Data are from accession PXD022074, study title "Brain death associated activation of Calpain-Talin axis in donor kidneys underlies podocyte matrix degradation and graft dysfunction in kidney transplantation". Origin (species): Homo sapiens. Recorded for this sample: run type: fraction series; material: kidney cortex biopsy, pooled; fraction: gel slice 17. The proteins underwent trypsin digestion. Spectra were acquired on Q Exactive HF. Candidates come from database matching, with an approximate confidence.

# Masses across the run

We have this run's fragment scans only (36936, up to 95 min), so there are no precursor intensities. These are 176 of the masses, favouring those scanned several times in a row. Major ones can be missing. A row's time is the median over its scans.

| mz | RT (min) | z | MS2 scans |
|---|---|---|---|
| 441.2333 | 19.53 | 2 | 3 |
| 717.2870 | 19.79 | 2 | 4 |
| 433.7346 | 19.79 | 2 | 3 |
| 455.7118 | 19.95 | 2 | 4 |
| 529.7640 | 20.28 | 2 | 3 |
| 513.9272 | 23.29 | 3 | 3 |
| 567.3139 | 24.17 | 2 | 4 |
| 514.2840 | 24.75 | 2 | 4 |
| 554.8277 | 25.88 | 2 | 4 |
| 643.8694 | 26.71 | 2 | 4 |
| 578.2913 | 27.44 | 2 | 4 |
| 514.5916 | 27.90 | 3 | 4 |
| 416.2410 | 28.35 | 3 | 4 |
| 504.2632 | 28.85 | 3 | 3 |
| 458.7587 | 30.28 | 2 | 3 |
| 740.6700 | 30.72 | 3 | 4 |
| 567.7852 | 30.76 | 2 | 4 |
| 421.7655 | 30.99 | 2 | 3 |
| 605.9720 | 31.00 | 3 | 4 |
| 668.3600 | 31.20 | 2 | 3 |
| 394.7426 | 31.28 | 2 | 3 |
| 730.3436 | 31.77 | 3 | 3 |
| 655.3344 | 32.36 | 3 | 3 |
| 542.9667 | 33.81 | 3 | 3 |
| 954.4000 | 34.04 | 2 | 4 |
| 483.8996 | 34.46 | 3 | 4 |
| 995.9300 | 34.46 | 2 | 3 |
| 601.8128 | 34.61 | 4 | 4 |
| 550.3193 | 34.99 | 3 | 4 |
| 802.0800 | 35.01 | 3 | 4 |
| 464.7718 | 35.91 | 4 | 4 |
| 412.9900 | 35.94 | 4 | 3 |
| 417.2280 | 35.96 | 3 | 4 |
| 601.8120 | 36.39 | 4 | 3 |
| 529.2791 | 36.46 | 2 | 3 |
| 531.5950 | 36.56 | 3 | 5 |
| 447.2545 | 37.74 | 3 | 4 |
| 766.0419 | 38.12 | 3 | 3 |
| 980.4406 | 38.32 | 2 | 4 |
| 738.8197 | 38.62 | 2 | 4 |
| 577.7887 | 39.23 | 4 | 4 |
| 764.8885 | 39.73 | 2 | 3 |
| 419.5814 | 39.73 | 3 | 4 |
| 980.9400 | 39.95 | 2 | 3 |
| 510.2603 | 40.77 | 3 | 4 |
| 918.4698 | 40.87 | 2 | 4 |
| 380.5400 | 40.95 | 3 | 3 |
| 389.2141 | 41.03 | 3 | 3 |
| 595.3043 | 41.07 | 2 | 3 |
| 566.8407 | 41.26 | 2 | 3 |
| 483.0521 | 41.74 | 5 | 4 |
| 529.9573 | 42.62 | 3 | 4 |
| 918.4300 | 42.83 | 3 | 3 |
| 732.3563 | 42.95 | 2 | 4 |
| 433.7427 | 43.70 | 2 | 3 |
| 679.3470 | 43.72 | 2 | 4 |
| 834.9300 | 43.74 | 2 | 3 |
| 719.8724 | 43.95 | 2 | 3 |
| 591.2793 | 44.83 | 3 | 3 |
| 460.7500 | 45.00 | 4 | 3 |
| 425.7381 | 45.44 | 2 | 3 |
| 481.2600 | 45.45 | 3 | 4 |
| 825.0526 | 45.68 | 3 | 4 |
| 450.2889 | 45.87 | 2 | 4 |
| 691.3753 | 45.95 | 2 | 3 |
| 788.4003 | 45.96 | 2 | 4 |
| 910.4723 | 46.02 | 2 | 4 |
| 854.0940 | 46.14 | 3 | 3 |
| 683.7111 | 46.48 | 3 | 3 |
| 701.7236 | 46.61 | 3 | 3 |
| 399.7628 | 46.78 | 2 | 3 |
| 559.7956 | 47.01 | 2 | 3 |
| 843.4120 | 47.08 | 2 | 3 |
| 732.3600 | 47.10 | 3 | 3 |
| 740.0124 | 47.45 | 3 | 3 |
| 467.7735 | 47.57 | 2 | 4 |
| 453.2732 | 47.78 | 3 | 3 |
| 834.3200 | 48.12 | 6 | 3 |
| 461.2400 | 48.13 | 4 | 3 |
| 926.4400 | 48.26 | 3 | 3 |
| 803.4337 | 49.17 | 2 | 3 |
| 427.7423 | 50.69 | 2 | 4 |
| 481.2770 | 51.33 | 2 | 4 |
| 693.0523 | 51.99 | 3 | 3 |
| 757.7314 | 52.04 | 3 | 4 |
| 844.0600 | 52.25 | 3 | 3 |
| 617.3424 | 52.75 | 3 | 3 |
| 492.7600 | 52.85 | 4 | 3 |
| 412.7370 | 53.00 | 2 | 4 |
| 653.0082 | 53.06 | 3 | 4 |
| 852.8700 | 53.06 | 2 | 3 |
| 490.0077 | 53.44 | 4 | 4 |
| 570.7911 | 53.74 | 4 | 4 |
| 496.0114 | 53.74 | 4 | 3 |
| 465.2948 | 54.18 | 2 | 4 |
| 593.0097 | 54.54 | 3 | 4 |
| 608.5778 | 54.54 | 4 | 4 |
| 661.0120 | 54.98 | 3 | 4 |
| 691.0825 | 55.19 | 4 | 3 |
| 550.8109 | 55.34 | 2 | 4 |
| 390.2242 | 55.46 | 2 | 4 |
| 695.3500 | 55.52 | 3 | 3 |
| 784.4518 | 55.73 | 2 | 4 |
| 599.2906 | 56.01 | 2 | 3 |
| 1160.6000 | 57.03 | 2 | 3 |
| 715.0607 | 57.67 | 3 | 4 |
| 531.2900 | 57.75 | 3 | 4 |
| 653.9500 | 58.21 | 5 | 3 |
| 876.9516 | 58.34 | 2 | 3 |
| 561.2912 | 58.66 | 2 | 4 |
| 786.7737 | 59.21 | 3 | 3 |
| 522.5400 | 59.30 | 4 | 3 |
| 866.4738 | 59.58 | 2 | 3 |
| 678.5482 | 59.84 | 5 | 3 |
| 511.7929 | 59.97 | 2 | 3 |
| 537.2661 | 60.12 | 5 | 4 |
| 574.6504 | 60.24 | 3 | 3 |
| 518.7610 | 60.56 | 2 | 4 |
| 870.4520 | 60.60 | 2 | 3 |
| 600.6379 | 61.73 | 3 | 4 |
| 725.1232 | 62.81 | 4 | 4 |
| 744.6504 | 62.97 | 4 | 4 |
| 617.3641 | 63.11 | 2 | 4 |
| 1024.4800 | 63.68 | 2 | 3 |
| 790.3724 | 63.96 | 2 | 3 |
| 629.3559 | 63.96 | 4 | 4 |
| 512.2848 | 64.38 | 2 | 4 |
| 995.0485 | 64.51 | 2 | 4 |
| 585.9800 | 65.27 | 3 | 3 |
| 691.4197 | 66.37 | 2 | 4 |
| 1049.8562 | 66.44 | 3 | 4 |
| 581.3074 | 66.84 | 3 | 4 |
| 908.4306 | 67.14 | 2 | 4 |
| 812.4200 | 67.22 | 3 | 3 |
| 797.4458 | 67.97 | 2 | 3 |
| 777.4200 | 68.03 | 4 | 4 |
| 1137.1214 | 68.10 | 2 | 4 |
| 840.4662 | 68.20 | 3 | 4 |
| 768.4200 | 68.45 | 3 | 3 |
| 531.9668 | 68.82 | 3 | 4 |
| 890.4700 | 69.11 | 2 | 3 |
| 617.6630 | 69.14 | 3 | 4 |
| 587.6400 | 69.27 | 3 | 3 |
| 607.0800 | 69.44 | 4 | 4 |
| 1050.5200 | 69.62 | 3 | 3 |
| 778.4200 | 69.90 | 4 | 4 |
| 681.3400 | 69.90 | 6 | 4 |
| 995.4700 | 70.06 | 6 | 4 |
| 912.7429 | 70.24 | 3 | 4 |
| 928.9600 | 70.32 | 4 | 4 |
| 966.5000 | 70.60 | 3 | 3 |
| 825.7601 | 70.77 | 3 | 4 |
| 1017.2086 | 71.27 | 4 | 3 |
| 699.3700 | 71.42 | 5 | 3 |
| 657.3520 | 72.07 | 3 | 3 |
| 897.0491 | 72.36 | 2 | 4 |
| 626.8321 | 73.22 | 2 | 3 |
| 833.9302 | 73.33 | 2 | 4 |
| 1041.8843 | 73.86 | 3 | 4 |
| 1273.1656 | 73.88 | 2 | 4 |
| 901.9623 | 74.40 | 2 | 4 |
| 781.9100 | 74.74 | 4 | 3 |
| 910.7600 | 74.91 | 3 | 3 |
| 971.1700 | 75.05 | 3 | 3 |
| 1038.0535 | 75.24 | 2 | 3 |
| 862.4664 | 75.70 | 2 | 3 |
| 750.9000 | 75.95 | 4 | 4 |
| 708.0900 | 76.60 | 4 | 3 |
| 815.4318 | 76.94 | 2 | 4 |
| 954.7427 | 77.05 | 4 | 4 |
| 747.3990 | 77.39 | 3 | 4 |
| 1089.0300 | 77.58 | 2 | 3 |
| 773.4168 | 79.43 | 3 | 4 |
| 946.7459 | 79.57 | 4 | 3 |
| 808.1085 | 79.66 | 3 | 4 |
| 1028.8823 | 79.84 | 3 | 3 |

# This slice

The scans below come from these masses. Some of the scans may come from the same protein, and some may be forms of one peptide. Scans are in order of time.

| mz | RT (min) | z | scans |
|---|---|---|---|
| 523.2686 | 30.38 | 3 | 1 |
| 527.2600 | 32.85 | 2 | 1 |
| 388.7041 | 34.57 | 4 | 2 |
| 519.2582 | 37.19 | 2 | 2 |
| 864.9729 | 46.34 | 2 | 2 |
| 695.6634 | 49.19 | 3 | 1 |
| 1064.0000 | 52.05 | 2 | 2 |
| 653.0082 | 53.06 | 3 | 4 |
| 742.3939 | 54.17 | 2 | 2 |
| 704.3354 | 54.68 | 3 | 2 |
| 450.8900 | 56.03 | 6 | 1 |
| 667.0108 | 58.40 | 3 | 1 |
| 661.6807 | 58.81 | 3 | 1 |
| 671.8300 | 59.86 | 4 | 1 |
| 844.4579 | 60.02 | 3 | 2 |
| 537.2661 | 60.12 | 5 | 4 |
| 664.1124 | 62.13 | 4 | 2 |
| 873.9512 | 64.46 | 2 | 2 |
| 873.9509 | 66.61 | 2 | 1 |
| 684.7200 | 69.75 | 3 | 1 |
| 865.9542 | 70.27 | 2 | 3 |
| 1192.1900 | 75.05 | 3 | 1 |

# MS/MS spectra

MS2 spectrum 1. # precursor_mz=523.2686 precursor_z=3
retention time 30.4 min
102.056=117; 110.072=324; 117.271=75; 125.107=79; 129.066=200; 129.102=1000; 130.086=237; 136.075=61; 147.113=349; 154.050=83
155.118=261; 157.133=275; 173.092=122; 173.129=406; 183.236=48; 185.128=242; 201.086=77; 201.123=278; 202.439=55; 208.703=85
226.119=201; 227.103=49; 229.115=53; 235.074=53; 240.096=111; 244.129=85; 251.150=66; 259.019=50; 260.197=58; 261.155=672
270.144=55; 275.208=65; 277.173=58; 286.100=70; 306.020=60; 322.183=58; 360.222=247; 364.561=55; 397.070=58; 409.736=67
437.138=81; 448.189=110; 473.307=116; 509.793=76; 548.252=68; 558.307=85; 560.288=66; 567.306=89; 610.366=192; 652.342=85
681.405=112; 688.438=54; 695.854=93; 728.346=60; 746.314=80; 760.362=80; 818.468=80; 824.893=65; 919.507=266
Peptide candidates:
#1 LSSM(+15.99)DVTHAHLVNK - 0.99
Protein: Glycine N-acyltransferase (GLYAT, Q6IB77)
Matched peaks: 147.113 (y1) | 261.155 (y2) | 360.222 (y3) | 473.307 (y4) | 610.366 (y5) | 681.405 (y6) | 818.468 (y7) | 409.736 (y7 2+) | 919.507 (y8) | 509.793 (y9 2+) | 567.306 (y10 2+) | 201.123 (b2) | 548.252 (b10 2+) | 129.102 (y1-H2O) | 130.086 (y1-NH3) | 244.129 (y2-NH3) | 558.307 (y10-H2O 2+) | 270.144 (b3-H2O) | 173.129 (a2) | 235.074 (internal SM(+15.99)) | 251.150 (internal HL) | 110.072 (immonium H)

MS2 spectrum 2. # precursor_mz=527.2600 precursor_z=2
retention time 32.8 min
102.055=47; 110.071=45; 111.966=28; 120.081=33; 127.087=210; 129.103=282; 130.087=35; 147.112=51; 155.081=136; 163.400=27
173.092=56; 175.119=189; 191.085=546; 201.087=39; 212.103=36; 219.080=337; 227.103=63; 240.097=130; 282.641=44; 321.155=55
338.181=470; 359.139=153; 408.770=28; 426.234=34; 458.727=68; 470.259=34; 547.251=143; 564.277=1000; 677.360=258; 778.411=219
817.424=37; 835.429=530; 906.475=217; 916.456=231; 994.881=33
Peptide candidates:
#1 M(+15.99)AGTLPEYR - 0.90
Protein: Glycine N-acyltransferase (GLYAT, Q6IB77)
Matched peaks: 175.119 (y1) | 338.181 (y2) | 564.277 (y4) | 282.641 (y4 2+) | 677.360 (y5) | 778.411 (y6) | 835.429 (y7) | 906.475 (y8) | 219.080 (b2) | 321.155 (y2-NH3) | 547.251 (y4-NH3) | 817.424 (y7-H2O) | 155.081 (b2-CH4SO) | 212.103 (b3-CH4SO) | 359.139 (b4-H2O) | 426.234 (b5-CH4SO) | 191.085 (a2) | 227.103 (internal PE) | 102.055 (immonium E)

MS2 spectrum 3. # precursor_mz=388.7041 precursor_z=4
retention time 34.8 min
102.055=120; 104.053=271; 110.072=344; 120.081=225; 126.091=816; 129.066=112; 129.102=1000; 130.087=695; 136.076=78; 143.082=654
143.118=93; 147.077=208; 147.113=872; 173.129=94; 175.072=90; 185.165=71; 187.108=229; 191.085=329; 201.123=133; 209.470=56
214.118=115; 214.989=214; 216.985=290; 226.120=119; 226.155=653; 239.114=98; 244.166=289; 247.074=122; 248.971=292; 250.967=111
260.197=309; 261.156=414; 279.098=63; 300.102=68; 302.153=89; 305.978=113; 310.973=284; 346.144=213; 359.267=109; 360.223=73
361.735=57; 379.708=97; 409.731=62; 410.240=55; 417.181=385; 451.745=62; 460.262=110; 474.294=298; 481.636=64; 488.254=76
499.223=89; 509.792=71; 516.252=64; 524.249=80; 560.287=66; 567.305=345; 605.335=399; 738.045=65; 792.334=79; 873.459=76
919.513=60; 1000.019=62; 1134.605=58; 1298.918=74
Compared with scan 1, the neutral mass is about 16.00 Da lighter. Recurring here: scan 1's b2, y1, y2, y3, y7 2+, y8, y9 2+ and y10 2+.
Peptide candidates:
#1 LSSMDVTHAHLVNK - 0.99
Protein: Glycine N-acyltransferase (GLYAT, Q6IB77)
Matched peaks: 147.113 (y1) | 261.156 (y2) | 360.223 (y3) | 409.731 (y7 2+) | 919.513 (y8) | 460.262 (y8 2+) | 509.792 (y9 2+) | 567.305 (y10 2+) | 201.123 (b2) | 129.102 (y1-H2O) | 130.087 (y1-NH3) | 451.745 (y8-NH3 2+) | 173.129 (a2) | 346.144 (internal MDV) | 104.053 (immonium M) | 110.072 (immonium H)

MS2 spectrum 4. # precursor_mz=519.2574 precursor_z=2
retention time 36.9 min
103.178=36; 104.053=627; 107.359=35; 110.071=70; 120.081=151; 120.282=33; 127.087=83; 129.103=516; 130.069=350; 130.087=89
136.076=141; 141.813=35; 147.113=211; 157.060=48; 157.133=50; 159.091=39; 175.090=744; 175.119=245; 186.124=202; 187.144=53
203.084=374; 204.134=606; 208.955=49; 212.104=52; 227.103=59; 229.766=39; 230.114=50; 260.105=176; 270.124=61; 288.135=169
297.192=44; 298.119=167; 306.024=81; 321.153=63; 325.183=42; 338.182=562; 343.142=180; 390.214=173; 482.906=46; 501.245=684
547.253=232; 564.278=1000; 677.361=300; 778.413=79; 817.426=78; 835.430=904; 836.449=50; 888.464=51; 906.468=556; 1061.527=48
Compared with scan 2, the neutral mass is about 16.01 Da lighter. Shared peaks include that scan's y1, y2, y4, y5, y6, y7 and y8.
Peptide candidates:
#1 MAGTLPEYR - 0.99
Protein: Glycine N-acyltransferase (GLYAT, Q6IB77)
Matched peaks: 175.119 (y1) | 338.182 (y2) | 564.278 (y4) | 677.361 (y5) | 778.413 (y6) | 835.430 (y7) | 906.468 (y8) | 203.084 (b2) | 260.105 (b3) | 321.153 (y2-NH3) | 547.253 (y4-NH3) | 817.426 (y7-H2O) | 888.464 (y8-H2O) | 343.142 (b4-H2O) | 175.090 (a2) | 212.104 (internal AGT-H2O) | 227.103 (internal PE) | 230.114 (internal AGT) | 104.053 (immonium M) | 136.076 (immonium Y)

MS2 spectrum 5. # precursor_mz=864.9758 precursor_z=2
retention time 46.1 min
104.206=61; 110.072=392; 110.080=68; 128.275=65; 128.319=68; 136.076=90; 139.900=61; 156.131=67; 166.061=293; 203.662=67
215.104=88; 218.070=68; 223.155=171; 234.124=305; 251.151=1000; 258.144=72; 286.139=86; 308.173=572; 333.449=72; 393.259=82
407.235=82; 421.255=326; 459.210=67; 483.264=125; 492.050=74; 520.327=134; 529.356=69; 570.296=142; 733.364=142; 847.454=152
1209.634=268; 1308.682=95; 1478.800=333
Peptide candidates:
#1 LHGLVTYVIYSHAQK - 0.99
Protein: Glycine N-acyltransferase (GLYAT, Q6IB77)
Matched peaks: 483.264 (y4) | 570.296 (y5) | 733.364 (y6) | 1209.634 (y10) | 1308.682 (y11) | 1478.800 (y13) | 251.151 (b2) | 308.173 (b3) | 421.255 (b4) | 520.327 (b5) | 258.144 (y2-NH3) | 223.155 (a2) | 393.259 (a4) | 110.072 (immonium H) | 136.076 (immonium Y)

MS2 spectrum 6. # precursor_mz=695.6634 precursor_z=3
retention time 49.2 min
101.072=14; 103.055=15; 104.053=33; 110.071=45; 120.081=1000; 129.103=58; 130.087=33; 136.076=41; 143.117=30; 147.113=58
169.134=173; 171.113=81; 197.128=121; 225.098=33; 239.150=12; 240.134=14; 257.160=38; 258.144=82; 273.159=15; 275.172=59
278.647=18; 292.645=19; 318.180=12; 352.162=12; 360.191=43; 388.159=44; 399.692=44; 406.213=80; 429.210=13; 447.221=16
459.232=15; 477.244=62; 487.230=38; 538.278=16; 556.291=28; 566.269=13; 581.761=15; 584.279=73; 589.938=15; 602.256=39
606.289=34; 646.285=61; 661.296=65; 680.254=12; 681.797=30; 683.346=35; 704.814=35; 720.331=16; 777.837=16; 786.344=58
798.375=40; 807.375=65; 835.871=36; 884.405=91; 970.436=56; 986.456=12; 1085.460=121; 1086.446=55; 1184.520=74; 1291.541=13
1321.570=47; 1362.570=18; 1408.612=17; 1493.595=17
Peptide candidates:
#1 LGFPVYSHVDYSNEAMQK - 0.99
Protein: Glycine N-acyltransferase (GLYAT, Q6IB77)
Matched peaks: 147.113 (y1) | 275.172 (y2) | 406.213 (y3) | 477.244 (y4) | 606.289 (y5) | 720.331 (y6) | 807.375 (y7) | 970.436 (y8) | 1085.460 (y9) | 1184.520 (y10) | 1321.570 (y11) | 661.296 (y11 2+) | 1408.612 (y12) | 704.814 (y12 2+) | 786.344 (y13 2+) | 835.871 (y14 2+) | 884.405 (y15 2+) | 589.938 (y15 3+) | 986.456 (y17 2+) | 171.113 (b2) | 318.180 (b3) | 129.103 (y1-H2O) | 130.087 (y1-NH3) | 257.160 (y2-H2O) | 258.144 (y2-NH3) | 352.162 (y6-NH3 2+) | 777.837 (y13-NH3 2+) | 143.117 (a2) | 169.134 (internal PV-CO) | 197.128 (internal PV) | 225.098 (internal SH) | 360.191 (internal PVY) | 388.159 (internal YSH) | 447.221 (internal PVYS) | 487.230 (internal VYSH) | 584.279 (internal PVYSH) | 101.072 (immonium Q) | 104.053 (immonium M) | 110.071 (immonium H) | 120.081 (immonium F) | 136.076 (immonium Y)

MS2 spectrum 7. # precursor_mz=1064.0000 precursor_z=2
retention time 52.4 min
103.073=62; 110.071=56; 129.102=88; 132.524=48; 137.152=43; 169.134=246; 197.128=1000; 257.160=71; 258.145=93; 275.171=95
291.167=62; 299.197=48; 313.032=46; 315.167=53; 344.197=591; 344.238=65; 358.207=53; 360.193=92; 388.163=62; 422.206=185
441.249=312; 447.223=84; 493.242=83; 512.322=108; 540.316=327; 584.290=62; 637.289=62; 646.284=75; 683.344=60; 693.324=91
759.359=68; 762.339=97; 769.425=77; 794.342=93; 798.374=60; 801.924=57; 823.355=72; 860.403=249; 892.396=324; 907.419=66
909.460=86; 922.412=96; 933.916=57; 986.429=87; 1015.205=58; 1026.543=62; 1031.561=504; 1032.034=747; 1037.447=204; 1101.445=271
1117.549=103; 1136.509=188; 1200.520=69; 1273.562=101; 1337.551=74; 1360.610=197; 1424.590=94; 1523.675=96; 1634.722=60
Peptide candidates:
#1 (+26.02)-LGFPVYSHVDYSNEAM(+15.99)QK - 0.90
Protein: Glycine N-acyltransferase (GLYAT, Q6IB77)
Matched peaks: 275.171 (y2) | 422.206 (y3) | 493.242 (y4) | 823.355 (y7) | 986.429 (y8) | 1101.445 (y9) | 1200.520 (y10) | 1424.590 (y12) | 794.342 (y13 2+) | 892.396 (y15 2+) | 197.128 (b2) | 344.197 (b3) | 441.249 (b4) | 540.316 (b5) | 1026.543 (b9) | 1634.722 (b14) | 129.102 (y1-H2O) | 257.160 (y2-H2O) | 258.145 (y2-NH3) | 358.207 (y3-CH4SO) | 759.359 (y7-CH4SO) | 1037.447 (y9-CH4SO) | 1360.610 (y12-CH4SO) | 1523.675 (y13-CH4SO) | 762.339 (y13-CH4SO 2+) | 860.403 (y15-CH4SO 2+) | 909.460 (b8-H2O) | 169.134 (a2) | 512.322 (a5) | 360.193 (internal PVY) | 388.163 (internal YSH) | 447.223 (internal PVYS) | 110.071 (immonium H)

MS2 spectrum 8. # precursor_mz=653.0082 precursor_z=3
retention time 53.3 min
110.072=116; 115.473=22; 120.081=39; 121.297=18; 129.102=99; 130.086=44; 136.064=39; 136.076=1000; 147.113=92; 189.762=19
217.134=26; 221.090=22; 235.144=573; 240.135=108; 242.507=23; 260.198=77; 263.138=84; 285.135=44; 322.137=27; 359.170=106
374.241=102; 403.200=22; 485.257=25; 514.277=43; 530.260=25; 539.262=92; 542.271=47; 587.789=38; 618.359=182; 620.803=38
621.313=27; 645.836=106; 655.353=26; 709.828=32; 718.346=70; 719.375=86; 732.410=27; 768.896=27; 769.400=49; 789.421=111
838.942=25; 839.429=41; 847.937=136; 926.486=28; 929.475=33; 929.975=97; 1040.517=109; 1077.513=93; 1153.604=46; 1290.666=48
Peptide candidates:
#1 VYGTVFHINHGNPFNLK - 0.99
Protein: Glycine N-acyltransferase (GLYAT, Q6IB77)
Matched peaks: 147.113 (y1) | 260.198 (y2) | 374.241 (y3) | 618.359 (y5) | 732.410 (y6) | 789.421 (y7) | 926.486 (y8) | 1040.517 (y9) | 1153.604 (y10) | 1290.666 (y11) | 645.836 (y11 2+) | 719.375 (y12 2+) | 768.896 (y13 2+) | 847.937 (y15 2+) | 929.475 (y16 2+) | 263.138 (b2) | 129.102 (y1-H2O) | 130.086 (y1-NH3) | 838.942 (y15-H2O 2+) | 839.429 (y15-NH3 2+) | 403.200 (b4-H2O) | 235.144 (a2) | 221.090 (internal YG) | 285.135 (internal FH) | 322.137 (internal YGT) | 359.170 (internal NPF) | 110.072 (immonium H) | 120.081 (immonium F) | 136.076 (immonium Y) | 769.400 (y13 2+ 13C)

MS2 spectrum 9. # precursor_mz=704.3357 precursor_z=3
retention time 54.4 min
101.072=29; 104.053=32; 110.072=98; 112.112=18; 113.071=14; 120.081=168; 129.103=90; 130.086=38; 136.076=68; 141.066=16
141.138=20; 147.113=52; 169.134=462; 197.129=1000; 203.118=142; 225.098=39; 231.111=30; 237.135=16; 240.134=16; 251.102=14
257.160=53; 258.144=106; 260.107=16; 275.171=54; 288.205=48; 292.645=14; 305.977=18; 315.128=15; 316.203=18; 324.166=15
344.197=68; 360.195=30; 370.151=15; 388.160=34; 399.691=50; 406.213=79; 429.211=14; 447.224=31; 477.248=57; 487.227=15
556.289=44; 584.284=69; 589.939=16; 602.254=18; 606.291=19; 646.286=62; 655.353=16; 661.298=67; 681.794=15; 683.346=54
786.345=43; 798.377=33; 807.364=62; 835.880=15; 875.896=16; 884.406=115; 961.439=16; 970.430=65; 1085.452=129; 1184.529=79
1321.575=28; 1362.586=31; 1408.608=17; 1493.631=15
Compared with scan 7, this peptide measures about 16.00 Da lighter. The peaks in common include that scan's b2, b3 and y2. Shifted by that mass: that scan's y3 to 406.213, y4 to 477.248, y7 to 807.364, y8 to 970.430, y9 to 1085.452.
Peptide candidates:
#1 (+26.02)-LGFPVYSHVDYSNEAMQK - 0.85
Protein: Glycine N-acyltransferase (GLYAT, Q6IB77)
Matched peaks: 147.113 (y1) | 275.171 (y2) | 406.213 (y3) | 477.248 (y4) | 606.291 (y5) | 807.364 (y7) | 970.430 (y8) | 1085.452 (y9) | 1184.529 (y10) | 1321.575 (y11) | 661.298 (y11 2+) | 1408.608 (y12) | 786.345 (y13 2+) | 835.880 (y14 2+) | 884.406 (y15 2+) | 589.939 (y15 3+) | 197.129 (b2) | 344.197 (b3) | 129.103 (y1-H2O) | 130.086 (y1-NH3) | 257.160 (y2-H2O) | 258.144 (y2-NH3) | 875.896 (y15-NH3 2+) | 112.112 (a1) | 169.134 (a2) | 316.203 (a3) | 225.098 (internal SH) | 237.135 (internal HV) | 251.102 (internal YS) | 260.107 (internal MQ) | 315.128 (internal NEA) | 324.166 (internal SHV) | 360.195 (internal PVY) | 370.151 (internal YSH-H2O) | 388.160 (internal YSH) | 447.224 (internal PVYS) | 487.227 (internal VYSH) | 584.284 (internal PVYSH) | 683.346 (internal PVYSHV) | 101.072 (immonium Q) | 104.053 (immonium M) | 110.072 (immonium H) | 120.081 (immonium F) | 136.076 (immonium Y)

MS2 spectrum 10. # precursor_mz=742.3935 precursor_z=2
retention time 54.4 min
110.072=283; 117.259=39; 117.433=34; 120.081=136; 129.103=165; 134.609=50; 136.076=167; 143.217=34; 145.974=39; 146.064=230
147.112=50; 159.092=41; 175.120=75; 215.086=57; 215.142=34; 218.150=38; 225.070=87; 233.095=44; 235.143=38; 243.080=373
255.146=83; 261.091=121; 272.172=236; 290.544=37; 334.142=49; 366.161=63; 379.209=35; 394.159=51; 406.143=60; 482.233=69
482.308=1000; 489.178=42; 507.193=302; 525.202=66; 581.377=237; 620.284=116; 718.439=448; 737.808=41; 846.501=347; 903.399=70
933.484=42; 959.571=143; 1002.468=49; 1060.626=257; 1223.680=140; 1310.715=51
Peptide candidates:
#1 (+42.01)-MSYTLQHVPIPR - 0.85
Protein: Glycine N-acyltransferase (GLYAT, Q6IB77)
Matched peaks: 175.120 (y1) | 272.172 (y2) | 482.308 (y4) | 581.377 (y5) | 718.439 (y6) | 846.501 (y7) | 959.571 (y8) | 1060.626 (y9) | 1223.680 (y10) | 1310.715 (y11) | 261.091 (b2) | 525.202 (b4) | 903.399 (b7) | 1002.468 (b8) | 255.146 (y2-NH3) | 243.080 (b2-H2O) | 406.143 (b3-H2O) | 507.193 (b4-H2O) | 620.284 (b5-H2O) | 146.064 (a1) | 233.095 (a2) | 379.209 (internal LQH) | 110.072 (immonium H) | 136.076 (immonium Y)

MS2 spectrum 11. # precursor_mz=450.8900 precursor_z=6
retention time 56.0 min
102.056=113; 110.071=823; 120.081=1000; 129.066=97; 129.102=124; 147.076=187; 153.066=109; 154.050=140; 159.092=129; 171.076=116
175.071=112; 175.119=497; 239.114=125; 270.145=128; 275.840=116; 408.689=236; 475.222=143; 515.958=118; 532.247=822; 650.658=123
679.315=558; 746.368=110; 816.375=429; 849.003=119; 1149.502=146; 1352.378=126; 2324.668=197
Peptide candidates:
#1 LSSM(+15.99)DVTHAHLVNKFWHFGGNER selected as M+2 - 0.70
#2 LSSM(+15.99)DVTHAHLVN(+0.98)KFWHFGGNER selected as M+1 - 0.10
Deamidation and a 13C precursor both add about 1 Da.
Protein: Glycine N-acyltransferase (GLYAT, Q6IB77), if the peptide is right
Matched peaks for the leading candidate: 175.119 (y1) | 475.222 (y4) | 532.247 (y5) | 679.315 (y6) | 816.375 (y7) | 408.689 (y7 2+) | 270.145 (b3-H2O) | 147.076 (internal SS-CO) | 175.071 (internal SS) | 239.114 (internal TH) | 102.056 (immonium E) | 110.071 (immonium H) | 120.081 (immonium F) | 159.092 (immonium W)

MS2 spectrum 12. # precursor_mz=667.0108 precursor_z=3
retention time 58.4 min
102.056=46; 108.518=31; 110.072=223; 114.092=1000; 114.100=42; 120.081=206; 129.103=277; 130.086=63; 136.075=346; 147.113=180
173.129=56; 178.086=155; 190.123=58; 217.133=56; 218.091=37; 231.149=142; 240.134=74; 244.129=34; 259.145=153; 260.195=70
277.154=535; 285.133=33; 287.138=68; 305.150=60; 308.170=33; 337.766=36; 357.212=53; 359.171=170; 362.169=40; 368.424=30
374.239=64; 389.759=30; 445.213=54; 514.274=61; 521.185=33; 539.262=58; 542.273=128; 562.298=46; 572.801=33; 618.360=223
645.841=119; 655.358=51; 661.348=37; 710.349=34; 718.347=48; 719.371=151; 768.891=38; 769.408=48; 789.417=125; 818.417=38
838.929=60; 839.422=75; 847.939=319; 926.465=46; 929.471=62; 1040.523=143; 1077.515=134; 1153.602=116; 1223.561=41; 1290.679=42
Relative to scan 8, this peptide measures about 42.01 Da heavier. The peaks in common include that scan's y7, y9, y10, y11, y11 2+, y12 2+, y15 2+ and y16 2+. Moved by the same mass: that scan's b2 to 305.150.
Peptide candidates:
#1 (+42.01)-VYGTVFHINHGNPFNLK - 0.85
Protein: Glycine N-acyltransferase (GLYAT, Q6IB77)
Matched peaks: 147.113 (y1) | 260.195 (y2) | 374.239 (y3) | 618.360 (y5) | 789.417 (y7) | 1040.523 (y9) | 1153.602 (y10) | 1290.679 (y11) | 645.841 (y11 2+) | 719.371 (y12 2+) | 847.939 (y15 2+) | 929.471 (y16 2+) | 305.150 (b2) | 362.169 (b3) | 129.103 (y1-H2O) | 130.086 (y1-NH3) | 357.212 (y3-NH3) | 838.929 (y15-H2O 2+) | 839.422 (y15-NH3 2+) | 287.138 (b2-H2O) | 445.213 (b4-H2O) | 114.092 (a1) | 277.154 (a2) | 285.133 (internal FH) | 359.171 (internal NPF) | 110.072 (immonium H) | 120.081 (immonium F) | 136.075 (immonium Y)

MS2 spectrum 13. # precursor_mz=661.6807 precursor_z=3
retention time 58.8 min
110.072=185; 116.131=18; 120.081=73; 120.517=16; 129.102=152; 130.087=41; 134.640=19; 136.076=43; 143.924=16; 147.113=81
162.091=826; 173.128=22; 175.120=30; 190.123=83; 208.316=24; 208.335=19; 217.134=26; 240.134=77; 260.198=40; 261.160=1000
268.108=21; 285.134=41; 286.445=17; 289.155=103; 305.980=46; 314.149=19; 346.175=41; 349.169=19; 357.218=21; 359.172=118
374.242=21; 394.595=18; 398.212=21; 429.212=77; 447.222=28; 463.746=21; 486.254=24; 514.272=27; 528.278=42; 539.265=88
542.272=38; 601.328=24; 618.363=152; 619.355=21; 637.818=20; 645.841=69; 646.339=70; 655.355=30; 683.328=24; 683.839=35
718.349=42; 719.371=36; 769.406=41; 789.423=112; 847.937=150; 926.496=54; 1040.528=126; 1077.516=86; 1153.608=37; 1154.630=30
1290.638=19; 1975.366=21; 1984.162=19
Relative to scan 8, this peptide measures about 26.02 Da heavier. Recurring here: that scan's y5, y7, y8, y9, y10, y11 2+, y12 2+ and y15 2+. Moved by the same mass: scan 8's b2 to 289.155.
Peptide candidates:
#1 (+26.02)-VYGTVFHINHGNPFNLK - 0.85
Protein: Glycine N-acyltransferase (GLYAT, Q6IB77)
Matched peaks: 147.113 (y1) | 260.198 (y2) | 374.242 (y3) | 261.160 (y4 2+) | 618.363 (y5) | 789.423 (y7) | 926.496 (y8) | 463.746 (y8 2+) | 1040.528 (y9) | 1153.608 (y10) | 645.841 (y11 2+) | 719.371 (y12 2+) | 847.937 (y15 2+) | 289.155 (b2) | 346.175 (b3) | 447.222 (b4) | 683.328 (b12 2+) | 129.102 (y1-H2O) | 130.087 (y1-NH3) | 357.218 (y3-NH3) | 601.328 (y5-NH3) | 429.212 (b4-H2O) | 528.278 (b5-H2O) | 285.134 (internal FH) | 359.172 (internal NPF) | 110.072 (immonium H) | 120.081 (immonium F) | 136.076 (immonium Y) | 646.339 (y11 2+ 13C)

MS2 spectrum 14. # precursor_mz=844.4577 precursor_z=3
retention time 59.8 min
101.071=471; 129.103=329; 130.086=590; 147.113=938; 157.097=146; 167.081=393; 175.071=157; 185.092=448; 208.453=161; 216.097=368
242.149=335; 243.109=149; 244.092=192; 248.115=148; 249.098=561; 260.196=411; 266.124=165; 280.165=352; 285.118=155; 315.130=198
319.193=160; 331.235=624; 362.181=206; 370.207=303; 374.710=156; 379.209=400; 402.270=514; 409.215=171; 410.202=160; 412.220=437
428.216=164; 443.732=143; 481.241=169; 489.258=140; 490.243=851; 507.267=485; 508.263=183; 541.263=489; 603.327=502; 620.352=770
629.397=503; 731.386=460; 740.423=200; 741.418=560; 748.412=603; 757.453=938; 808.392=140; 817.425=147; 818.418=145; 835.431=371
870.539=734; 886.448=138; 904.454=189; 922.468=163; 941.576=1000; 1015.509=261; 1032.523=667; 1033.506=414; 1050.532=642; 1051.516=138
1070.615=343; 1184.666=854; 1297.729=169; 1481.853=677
Peptide candidates:
#1 QHLQIQSSQPSLNEAIQNLAAIK - 0.99
Protein: Glycine N-acyltransferase (GLYAT, Q6IB77)
Matched peaks: 147.113 (y1) | 260.196 (y2) | 331.235 (y3) | 402.270 (y4) | 629.397 (y6) | 757.453 (y7) | 870.539 (y8) | 941.576 (y9) | 1070.615 (y10) | 1184.666 (y11) | 1297.729 (y12) | 1481.853 (y14) | 741.418 (y14 2+) | 266.124 (b2) | 379.209 (b3) | 507.267 (b4) | 620.352 (b5) | 748.412 (b6) | 374.710 (b6 2+) | 835.431 (b7) | 922.468 (b8) | 1050.532 (b9) | 731.386 (b13 2+) | 129.103 (y1-H2O) | 130.086 (y1-NH3) | 740.423 (y7-NH3) | 248.115 (b2-H2O) | 249.098 (b2-NH3) | 362.181 (b3-NH3) | 489.258 (b4-H2O) | 490.243 (b4-NH3) | 603.327 (b5-NH3) | 817.425 (b7-H2O) | 818.418 (b7-NH3) | 409.215 (b7-H2O 2+) | 904.454 (b8-H2O) | 1032.523 (b9-H2O) | 1033.506 (b9-NH3) | 101.071 (a1) | 157.097 (internal PS-CO) | 167.081 (internal PS-H2O) | 175.071 (internal SS) | 185.092 (internal PS) | 216.097 (internal QS) | 242.149 (internal LQ) | 243.109 (internal QN) | 244.092 (internal NE) | 315.130 (internal NEA) | 370.207 (internal QIQ) | 412.220 (internal PSLN) | 428.216 (internal LNEA) | 541.263 (internal PSLNE)

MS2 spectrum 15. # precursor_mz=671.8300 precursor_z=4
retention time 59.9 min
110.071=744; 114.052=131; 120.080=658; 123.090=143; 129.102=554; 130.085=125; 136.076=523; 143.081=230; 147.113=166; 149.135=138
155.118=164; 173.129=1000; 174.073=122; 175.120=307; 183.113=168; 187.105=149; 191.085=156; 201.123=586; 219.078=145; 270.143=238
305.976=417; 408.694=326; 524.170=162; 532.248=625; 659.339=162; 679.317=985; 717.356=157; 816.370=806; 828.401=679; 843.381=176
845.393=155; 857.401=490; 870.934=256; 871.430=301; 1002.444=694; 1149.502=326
Peptide candidates:
#1 LSSMDVTHAHLVNKFWHFGGNER selected as M+2 - 0.65
#2 LSSMDVTHAHLVN(+0.98)KFWHFGGNER selected as M+1 - 0.25
Deamidation and a 13C precursor both add about 1 Da.
Protein: Glycine N-acyltransferase (GLYAT, Q6IB77)
Matched peaks for the leading candidate: 175.120 (y1) | 532.248 (y5) | 679.317 (y6) | 816.370 (y7) | 408.694 (y7 2+) | 1002.444 (y8) | 1149.502 (y9) | 870.934 (y14 2+) | 201.123 (b2) | 183.113 (b2-H2O) | 270.143 (b3-H2O) | 173.129 (a2) | 191.085 (internal SM-CO) | 219.078 (internal SM) | 110.071 (immonium H) | 120.080 (immonium F) | 871.430 (y14 2+ 13C)

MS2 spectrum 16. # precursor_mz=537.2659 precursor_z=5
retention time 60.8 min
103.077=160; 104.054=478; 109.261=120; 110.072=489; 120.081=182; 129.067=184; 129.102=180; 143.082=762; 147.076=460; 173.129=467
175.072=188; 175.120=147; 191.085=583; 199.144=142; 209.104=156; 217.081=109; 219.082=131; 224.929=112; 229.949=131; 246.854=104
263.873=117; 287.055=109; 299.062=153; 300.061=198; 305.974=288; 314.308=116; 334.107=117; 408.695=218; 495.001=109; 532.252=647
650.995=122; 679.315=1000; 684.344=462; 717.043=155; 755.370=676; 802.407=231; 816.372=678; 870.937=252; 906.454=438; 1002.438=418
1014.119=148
Peptide candidates:
#1 LSSMDVTHAHLVNKFWHFGGNER - 0.90
Protein: Glycine N-acyltransferase (GLYAT, Q6IB77)
Matched peaks: 175.120 (y1) | 532.252 (y5) | 679.315 (y6) | 816.372 (y7) | 408.695 (y7 2+) | 1002.438 (y8) | 802.407 (y13 2+) | 870.937 (y14 2+) | 906.454 (y15 2+) | 717.043 (y18 3+) | 755.370 (y19 3+) | 173.129 (a2) | 147.076 (internal SS-CO) | 175.072 (internal SS) | 209.104 (internal HA) | 334.107 (internal SMD) | 104.054 (immonium M) | 110.072 (immonium H) | 120.081 (immonium F)

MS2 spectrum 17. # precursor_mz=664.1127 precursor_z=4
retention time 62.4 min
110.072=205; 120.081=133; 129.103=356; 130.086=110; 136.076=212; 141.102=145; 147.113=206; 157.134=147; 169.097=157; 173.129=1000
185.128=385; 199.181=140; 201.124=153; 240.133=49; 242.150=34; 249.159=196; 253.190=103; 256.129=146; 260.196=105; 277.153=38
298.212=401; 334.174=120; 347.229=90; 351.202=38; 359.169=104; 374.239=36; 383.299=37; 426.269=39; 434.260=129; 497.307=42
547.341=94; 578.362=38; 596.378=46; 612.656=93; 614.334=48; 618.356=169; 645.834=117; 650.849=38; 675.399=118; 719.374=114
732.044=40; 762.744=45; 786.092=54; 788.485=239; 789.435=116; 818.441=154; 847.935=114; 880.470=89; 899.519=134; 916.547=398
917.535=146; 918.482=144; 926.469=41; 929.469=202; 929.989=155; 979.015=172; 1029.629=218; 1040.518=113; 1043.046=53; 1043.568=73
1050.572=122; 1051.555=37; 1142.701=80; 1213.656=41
Relative to scan 8, this peptide measures about 696.42 Da heavier. Shared peaks include that scan's y5, y7, y8, y9, y11 2+, y12 2+, y15 2+ and y16 2+.
Peptide candidates:
#1 SLPASLKVYGTVFHINHGNPFNLK - 0.99
Protein: Glycine N-acyltransferase (GLYAT, Q6IB77)
Matched peaks: 147.113 (y1) | 260.196 (y2) | 374.239 (y3) | 618.356 (y5) | 789.435 (y7) | 926.469 (y8) | 1040.518 (y9) | 645.834 (y11 2+) | 719.374 (y12 2+) | 847.935 (y15 2+) | 929.469 (y16 2+) | 979.015 (y17 2+) | 1043.046 (y18 2+) | 786.092 (y21 3+) | 818.441 (y22 3+) | 201.124 (b2) | 129.103 (y1-H2O) | 130.086 (y1-NH3) | 351.202 (b4-H2O) | 173.129 (a2) | 141.102 (internal PA-CO) | 169.097 (internal PA) | 256.129 (internal PAS) | 359.169 (internal NPF) | 497.307 (internal PASLK) | 596.378 (internal PASLKV) | 110.072 (immonium H) | 120.081 (immonium F) | 136.076 (immonium Y)
Further peaks fit a co-eluting peptide: LALIQLQISSIK (2+, m/z 663.92): 185.128 (b2) | 298.212 (b3) | 347.229 (y3) | 434.260 (y4) | 547.341 (y5) | 675.399 (y6) | 788.485 (y7) | 916.547 (y8) | 1029.629 (y9)

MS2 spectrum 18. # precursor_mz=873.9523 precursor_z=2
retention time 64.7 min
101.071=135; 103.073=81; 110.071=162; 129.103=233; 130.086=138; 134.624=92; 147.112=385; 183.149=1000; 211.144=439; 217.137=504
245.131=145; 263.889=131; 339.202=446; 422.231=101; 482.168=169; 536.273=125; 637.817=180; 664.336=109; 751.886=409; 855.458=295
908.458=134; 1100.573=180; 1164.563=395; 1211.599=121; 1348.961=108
Peptide candidates:
#1 MLPLQGAQMLQM(+15.99)LEK - 0.90
Protein: Glycine N-acyltransferase (GLYAT, Q6IB77)
Matched peaks: 147.112 (y1) | 536.273 (y4) | 664.336 (y5) | 908.458 (y7) | 1164.563 (y10) | 751.886 (y13 2+) | 245.131 (b2) | 129.103 (y1-H2O) | 130.086 (y1-NH3) | 1100.573 (y10-CH4SO) | 637.817 (y11-H2O 2+) | 217.137 (a2) | 183.149 (internal LP-CO) | 211.144 (internal LP) | 339.202 (internal PLQ) | 101.071 (immonium Q)

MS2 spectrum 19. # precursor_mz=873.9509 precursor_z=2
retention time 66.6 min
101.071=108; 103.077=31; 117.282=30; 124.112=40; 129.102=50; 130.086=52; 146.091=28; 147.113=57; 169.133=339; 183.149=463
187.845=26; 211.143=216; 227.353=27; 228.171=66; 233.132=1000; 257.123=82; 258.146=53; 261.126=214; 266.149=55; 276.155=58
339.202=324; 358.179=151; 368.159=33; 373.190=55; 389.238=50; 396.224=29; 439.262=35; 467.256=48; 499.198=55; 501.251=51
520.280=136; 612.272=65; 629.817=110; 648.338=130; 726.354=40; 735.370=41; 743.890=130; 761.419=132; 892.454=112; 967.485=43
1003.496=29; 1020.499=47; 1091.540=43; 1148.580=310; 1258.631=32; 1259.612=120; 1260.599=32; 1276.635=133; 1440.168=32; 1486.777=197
Peptide candidates:
#1 M(+15.99)LPLQGAQMLQMLEK - 0.99
Protein: Glycine N-acyltransferase (GLYAT, Q6IB77)
Matched peaks: 147.113 (y1) | 276.155 (y2) | 389.238 (y3) | 520.280 (y4) | 648.338 (y5) | 761.419 (y6) | 892.454 (y7) | 1148.580 (y10) | 1276.635 (y11) | 1486.777 (y13) | 743.890 (y13 2+) | 261.126 (b2) | 358.179 (b3) | 129.102 (y1-H2O) | 130.086 (y1-NH3) | 258.146 (y2-H2O) | 1003.496 (y8-NH3) | 1258.631 (y11-H2O) | 1259.612 (y11-NH3) | 629.817 (y11-H2O 2+) | 735.370 (y13-NH3 2+) | 233.132 (a2) | 183.149 (internal LP-CO) | 211.143 (internal LP) | 257.123 (internal QGA) | 339.202 (internal PLQ) | 373.190 (internal QML) | 396.224 (internal PLQG) | 501.251 (internal QMLQ) | 101.071 (immonium Q)

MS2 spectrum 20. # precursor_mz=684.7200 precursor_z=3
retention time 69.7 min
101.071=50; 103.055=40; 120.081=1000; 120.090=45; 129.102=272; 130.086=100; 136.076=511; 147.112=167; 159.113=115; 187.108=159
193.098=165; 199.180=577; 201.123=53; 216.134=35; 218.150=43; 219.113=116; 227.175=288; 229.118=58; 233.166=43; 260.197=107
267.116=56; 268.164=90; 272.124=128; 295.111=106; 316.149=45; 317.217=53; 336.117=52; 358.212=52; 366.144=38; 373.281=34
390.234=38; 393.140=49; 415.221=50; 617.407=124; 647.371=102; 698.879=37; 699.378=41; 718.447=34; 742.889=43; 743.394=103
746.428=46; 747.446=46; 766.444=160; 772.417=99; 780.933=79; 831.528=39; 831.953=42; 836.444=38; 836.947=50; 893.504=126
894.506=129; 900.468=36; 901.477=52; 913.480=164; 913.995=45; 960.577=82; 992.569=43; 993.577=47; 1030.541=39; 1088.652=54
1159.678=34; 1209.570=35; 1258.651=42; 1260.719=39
Peptide candidates:
#1 ILYMAAETAKELTPFLLK - 0.99
Protein: Glycine N-acyltransferase (GLYAT, Q6IB77)
Matched peaks: 147.112 (y1) | 260.197 (y2) | 373.281 (y3) | 617.407 (y5) | 718.447 (y6) | 831.528 (y7) | 960.577 (y8) | 1088.652 (y9) | 766.444 (y14 2+) | 831.953 (y15 2+) | 913.480 (y16 2+) | 227.175 (b2) | 390.234 (b3) | 129.102 (y1-H2O) | 130.086 (y1-NH3) | 199.180 (a2) | 267.116 (internal YM-CO) | 272.124 (internal AAE) | 295.111 (internal YM) | 358.212 (internal PFL) | 366.144 (internal YMA) | 120.081 (immonium F) | 136.076 (immonium Y)

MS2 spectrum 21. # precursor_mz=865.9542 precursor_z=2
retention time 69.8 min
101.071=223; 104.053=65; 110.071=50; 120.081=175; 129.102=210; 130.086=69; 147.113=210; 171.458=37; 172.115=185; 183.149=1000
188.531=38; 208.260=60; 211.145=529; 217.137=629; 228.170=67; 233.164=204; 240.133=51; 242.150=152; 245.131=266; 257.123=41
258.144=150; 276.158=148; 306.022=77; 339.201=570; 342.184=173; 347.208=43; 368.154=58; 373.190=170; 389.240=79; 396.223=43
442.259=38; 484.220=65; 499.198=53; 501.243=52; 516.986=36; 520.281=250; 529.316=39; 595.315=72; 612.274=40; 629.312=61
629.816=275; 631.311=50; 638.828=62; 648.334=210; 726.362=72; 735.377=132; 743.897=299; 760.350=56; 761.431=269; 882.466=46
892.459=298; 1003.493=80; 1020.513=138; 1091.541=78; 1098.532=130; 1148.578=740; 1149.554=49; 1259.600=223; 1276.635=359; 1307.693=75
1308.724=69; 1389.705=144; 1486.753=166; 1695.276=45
Compared with scan 19, this peptide measures about 15.99 Da lighter. The peaks in common include that scan's y4, y5, y6, y7, y10, y11, y13 and y13 2+. Moved by the same mass: scan 19's b2 to 245.131, b3 to 342.184.
Peptide candidates:
#1 MLPLQGAQMLQMLEK - 0.99
Protein: Glycine N-acyltransferase (GLYAT, Q6IB77)
Matched peaks: 147.113 (y1) | 276.158 (y2) | 389.240 (y3) | 520.281 (y4) | 648.334 (y5) | 761.431 (y6) | 892.459 (y7) | 1020.513 (y8) | 1091.541 (y9) | 1148.578 (y10) | 1276.635 (y11) | 638.828 (y11 2+) | 1389.705 (y12) | 1486.753 (y13) | 743.897 (y13 2+) | 245.131 (b2) | 342.184 (b3) | 129.102 (y1-H2O) | 130.086 (y1-NH3) | 258.144 (y2-H2O) | 631.311 (y5-NH3) | 1003.493 (y8-NH3) | 1259.600 (y11-NH3) | 629.816 (y11-H2O 2+) | 735.377 (y13-NH3 2+) | 217.137 (a2) | 183.149 (internal LP-CO) | 211.145 (internal LP) | 242.150 (internal LQ) | 257.123 (internal QGA) | 339.201 (internal PLQ) | 373.190 (internal QML) | 396.223 (internal PLQG) | 595.315 (internal PLQGAQ) | 101.071 (immonium Q) | 104.053 (immonium M)

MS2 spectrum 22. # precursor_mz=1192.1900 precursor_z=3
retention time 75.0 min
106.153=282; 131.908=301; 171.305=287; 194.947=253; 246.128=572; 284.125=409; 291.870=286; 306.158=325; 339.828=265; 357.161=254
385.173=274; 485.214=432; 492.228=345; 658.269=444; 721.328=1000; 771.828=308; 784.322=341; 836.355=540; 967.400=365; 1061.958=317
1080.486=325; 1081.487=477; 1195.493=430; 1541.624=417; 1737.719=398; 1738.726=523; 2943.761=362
Peptide candidates:
#1 C(+57.02)IQTFPTC(+57.02)C(+57.02)LLGPEGTPVC(+57.02)WDLMDQTGEMR selected as M+2 - 0.90
Protein: Glycine N-acyltransferase (GLYAT, Q6IB77)
Matched peaks: 306.158 (y2) | 492.228 (y4) | 721.328 (y6) | 836.355 (y7) | 967.400 (y8) | 1080.486 (y9) | 1195.493 (y10) | 1541.624 (y12) | 1737.719 (y14) | 485.214 (b4-H2O) | 246.128 (a2) | 284.125 (internal GPE) | 357.161 (internal PVC(+57.02)) | 385.173 (internal PEGT) | 1081.487 (y9 13C) | 1738.726 (y14 13C)

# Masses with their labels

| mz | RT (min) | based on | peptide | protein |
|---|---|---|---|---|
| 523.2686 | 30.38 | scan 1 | LSSM(+15.99)DVTHAHLVNK | GLYAT |
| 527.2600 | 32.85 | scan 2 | M(+15.99)AGTLPEYR | GLYAT |
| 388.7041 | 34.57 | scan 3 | LSSMDVTHAHLVNK | GLYAT |
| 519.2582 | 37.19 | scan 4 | MAGTLPEYR | GLYAT |
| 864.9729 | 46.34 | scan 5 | LHGLVTYVIYSHAQK | GLYAT |
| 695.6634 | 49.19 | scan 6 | LGFPVYSHVDYSNEAMQK | GLYAT |
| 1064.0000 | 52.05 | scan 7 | (+26.02)-LGFPVYSHVDYSNEAM(+15.99)QK | GLYAT |
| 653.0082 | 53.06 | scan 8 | VYGTVFHINHGNPFNLK | GLYAT |
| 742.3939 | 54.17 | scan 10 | (+42.01)-MSYTLQHVPIPR | GLYAT |
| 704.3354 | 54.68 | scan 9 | (+26.02)-LGFPVYSHVDYSNEAMQK | GLYAT |
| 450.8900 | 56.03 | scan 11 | LSSM(+15.99)DVTHAHLVNKFWHFGGNER selected as M+2 (uncertain) | GLYAT, if the peptide is right |
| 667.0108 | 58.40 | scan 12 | (+42.01)-VYGTVFHINHGNPFNLK | GLYAT |
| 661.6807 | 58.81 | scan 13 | (+26.02)-VYGTVFHINHGNPFNLK | GLYAT |
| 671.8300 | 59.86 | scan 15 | LSSMDVTHAHLVNKFWHFGGNER selected as M+2 (uncertain) | GLYAT |
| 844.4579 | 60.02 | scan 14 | QHLQIQSSQPSLNEAIQNLAAIK | GLYAT |
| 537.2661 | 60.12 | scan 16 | LSSMDVTHAHLVNKFWHFGGNER | GLYAT |
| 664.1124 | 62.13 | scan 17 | SLPASLKVYGTVFHINHGNPFNLK | GLYAT |
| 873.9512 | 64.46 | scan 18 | MLPLQGAQMLQM(+15.99)LEK | GLYAT |
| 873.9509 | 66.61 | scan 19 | M(+15.99)LPLQGAQMLQMLEK | GLYAT |
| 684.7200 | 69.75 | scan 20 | ILYMAAETAKELTPFLLK | GLYAT |
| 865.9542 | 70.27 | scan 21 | MLPLQGAQMLQMLEK | GLYAT |
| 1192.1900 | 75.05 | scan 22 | C(+57.02)IQTFPTC(+57.02)C(+57.02)LLGPEGTPVC(+57.02)WDLMDQTGEMR selected as M+2 | GLYAT |

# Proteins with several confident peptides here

- Scans 1, 2, 3, 4, 5, 6, 7, 8, 9, 10, 12, 13, 14, 15, 16, 17, 18, 19, 20, 21 and 22: 12 peptides of Glycine N-acyltransferase (GLYAT, Q6IB77). These scans cover residues 2-16, 21-44, 100-122, 132-149, 170-192, 200-253 and 257-286 of its 296 residues. Scan 11 may belong here too.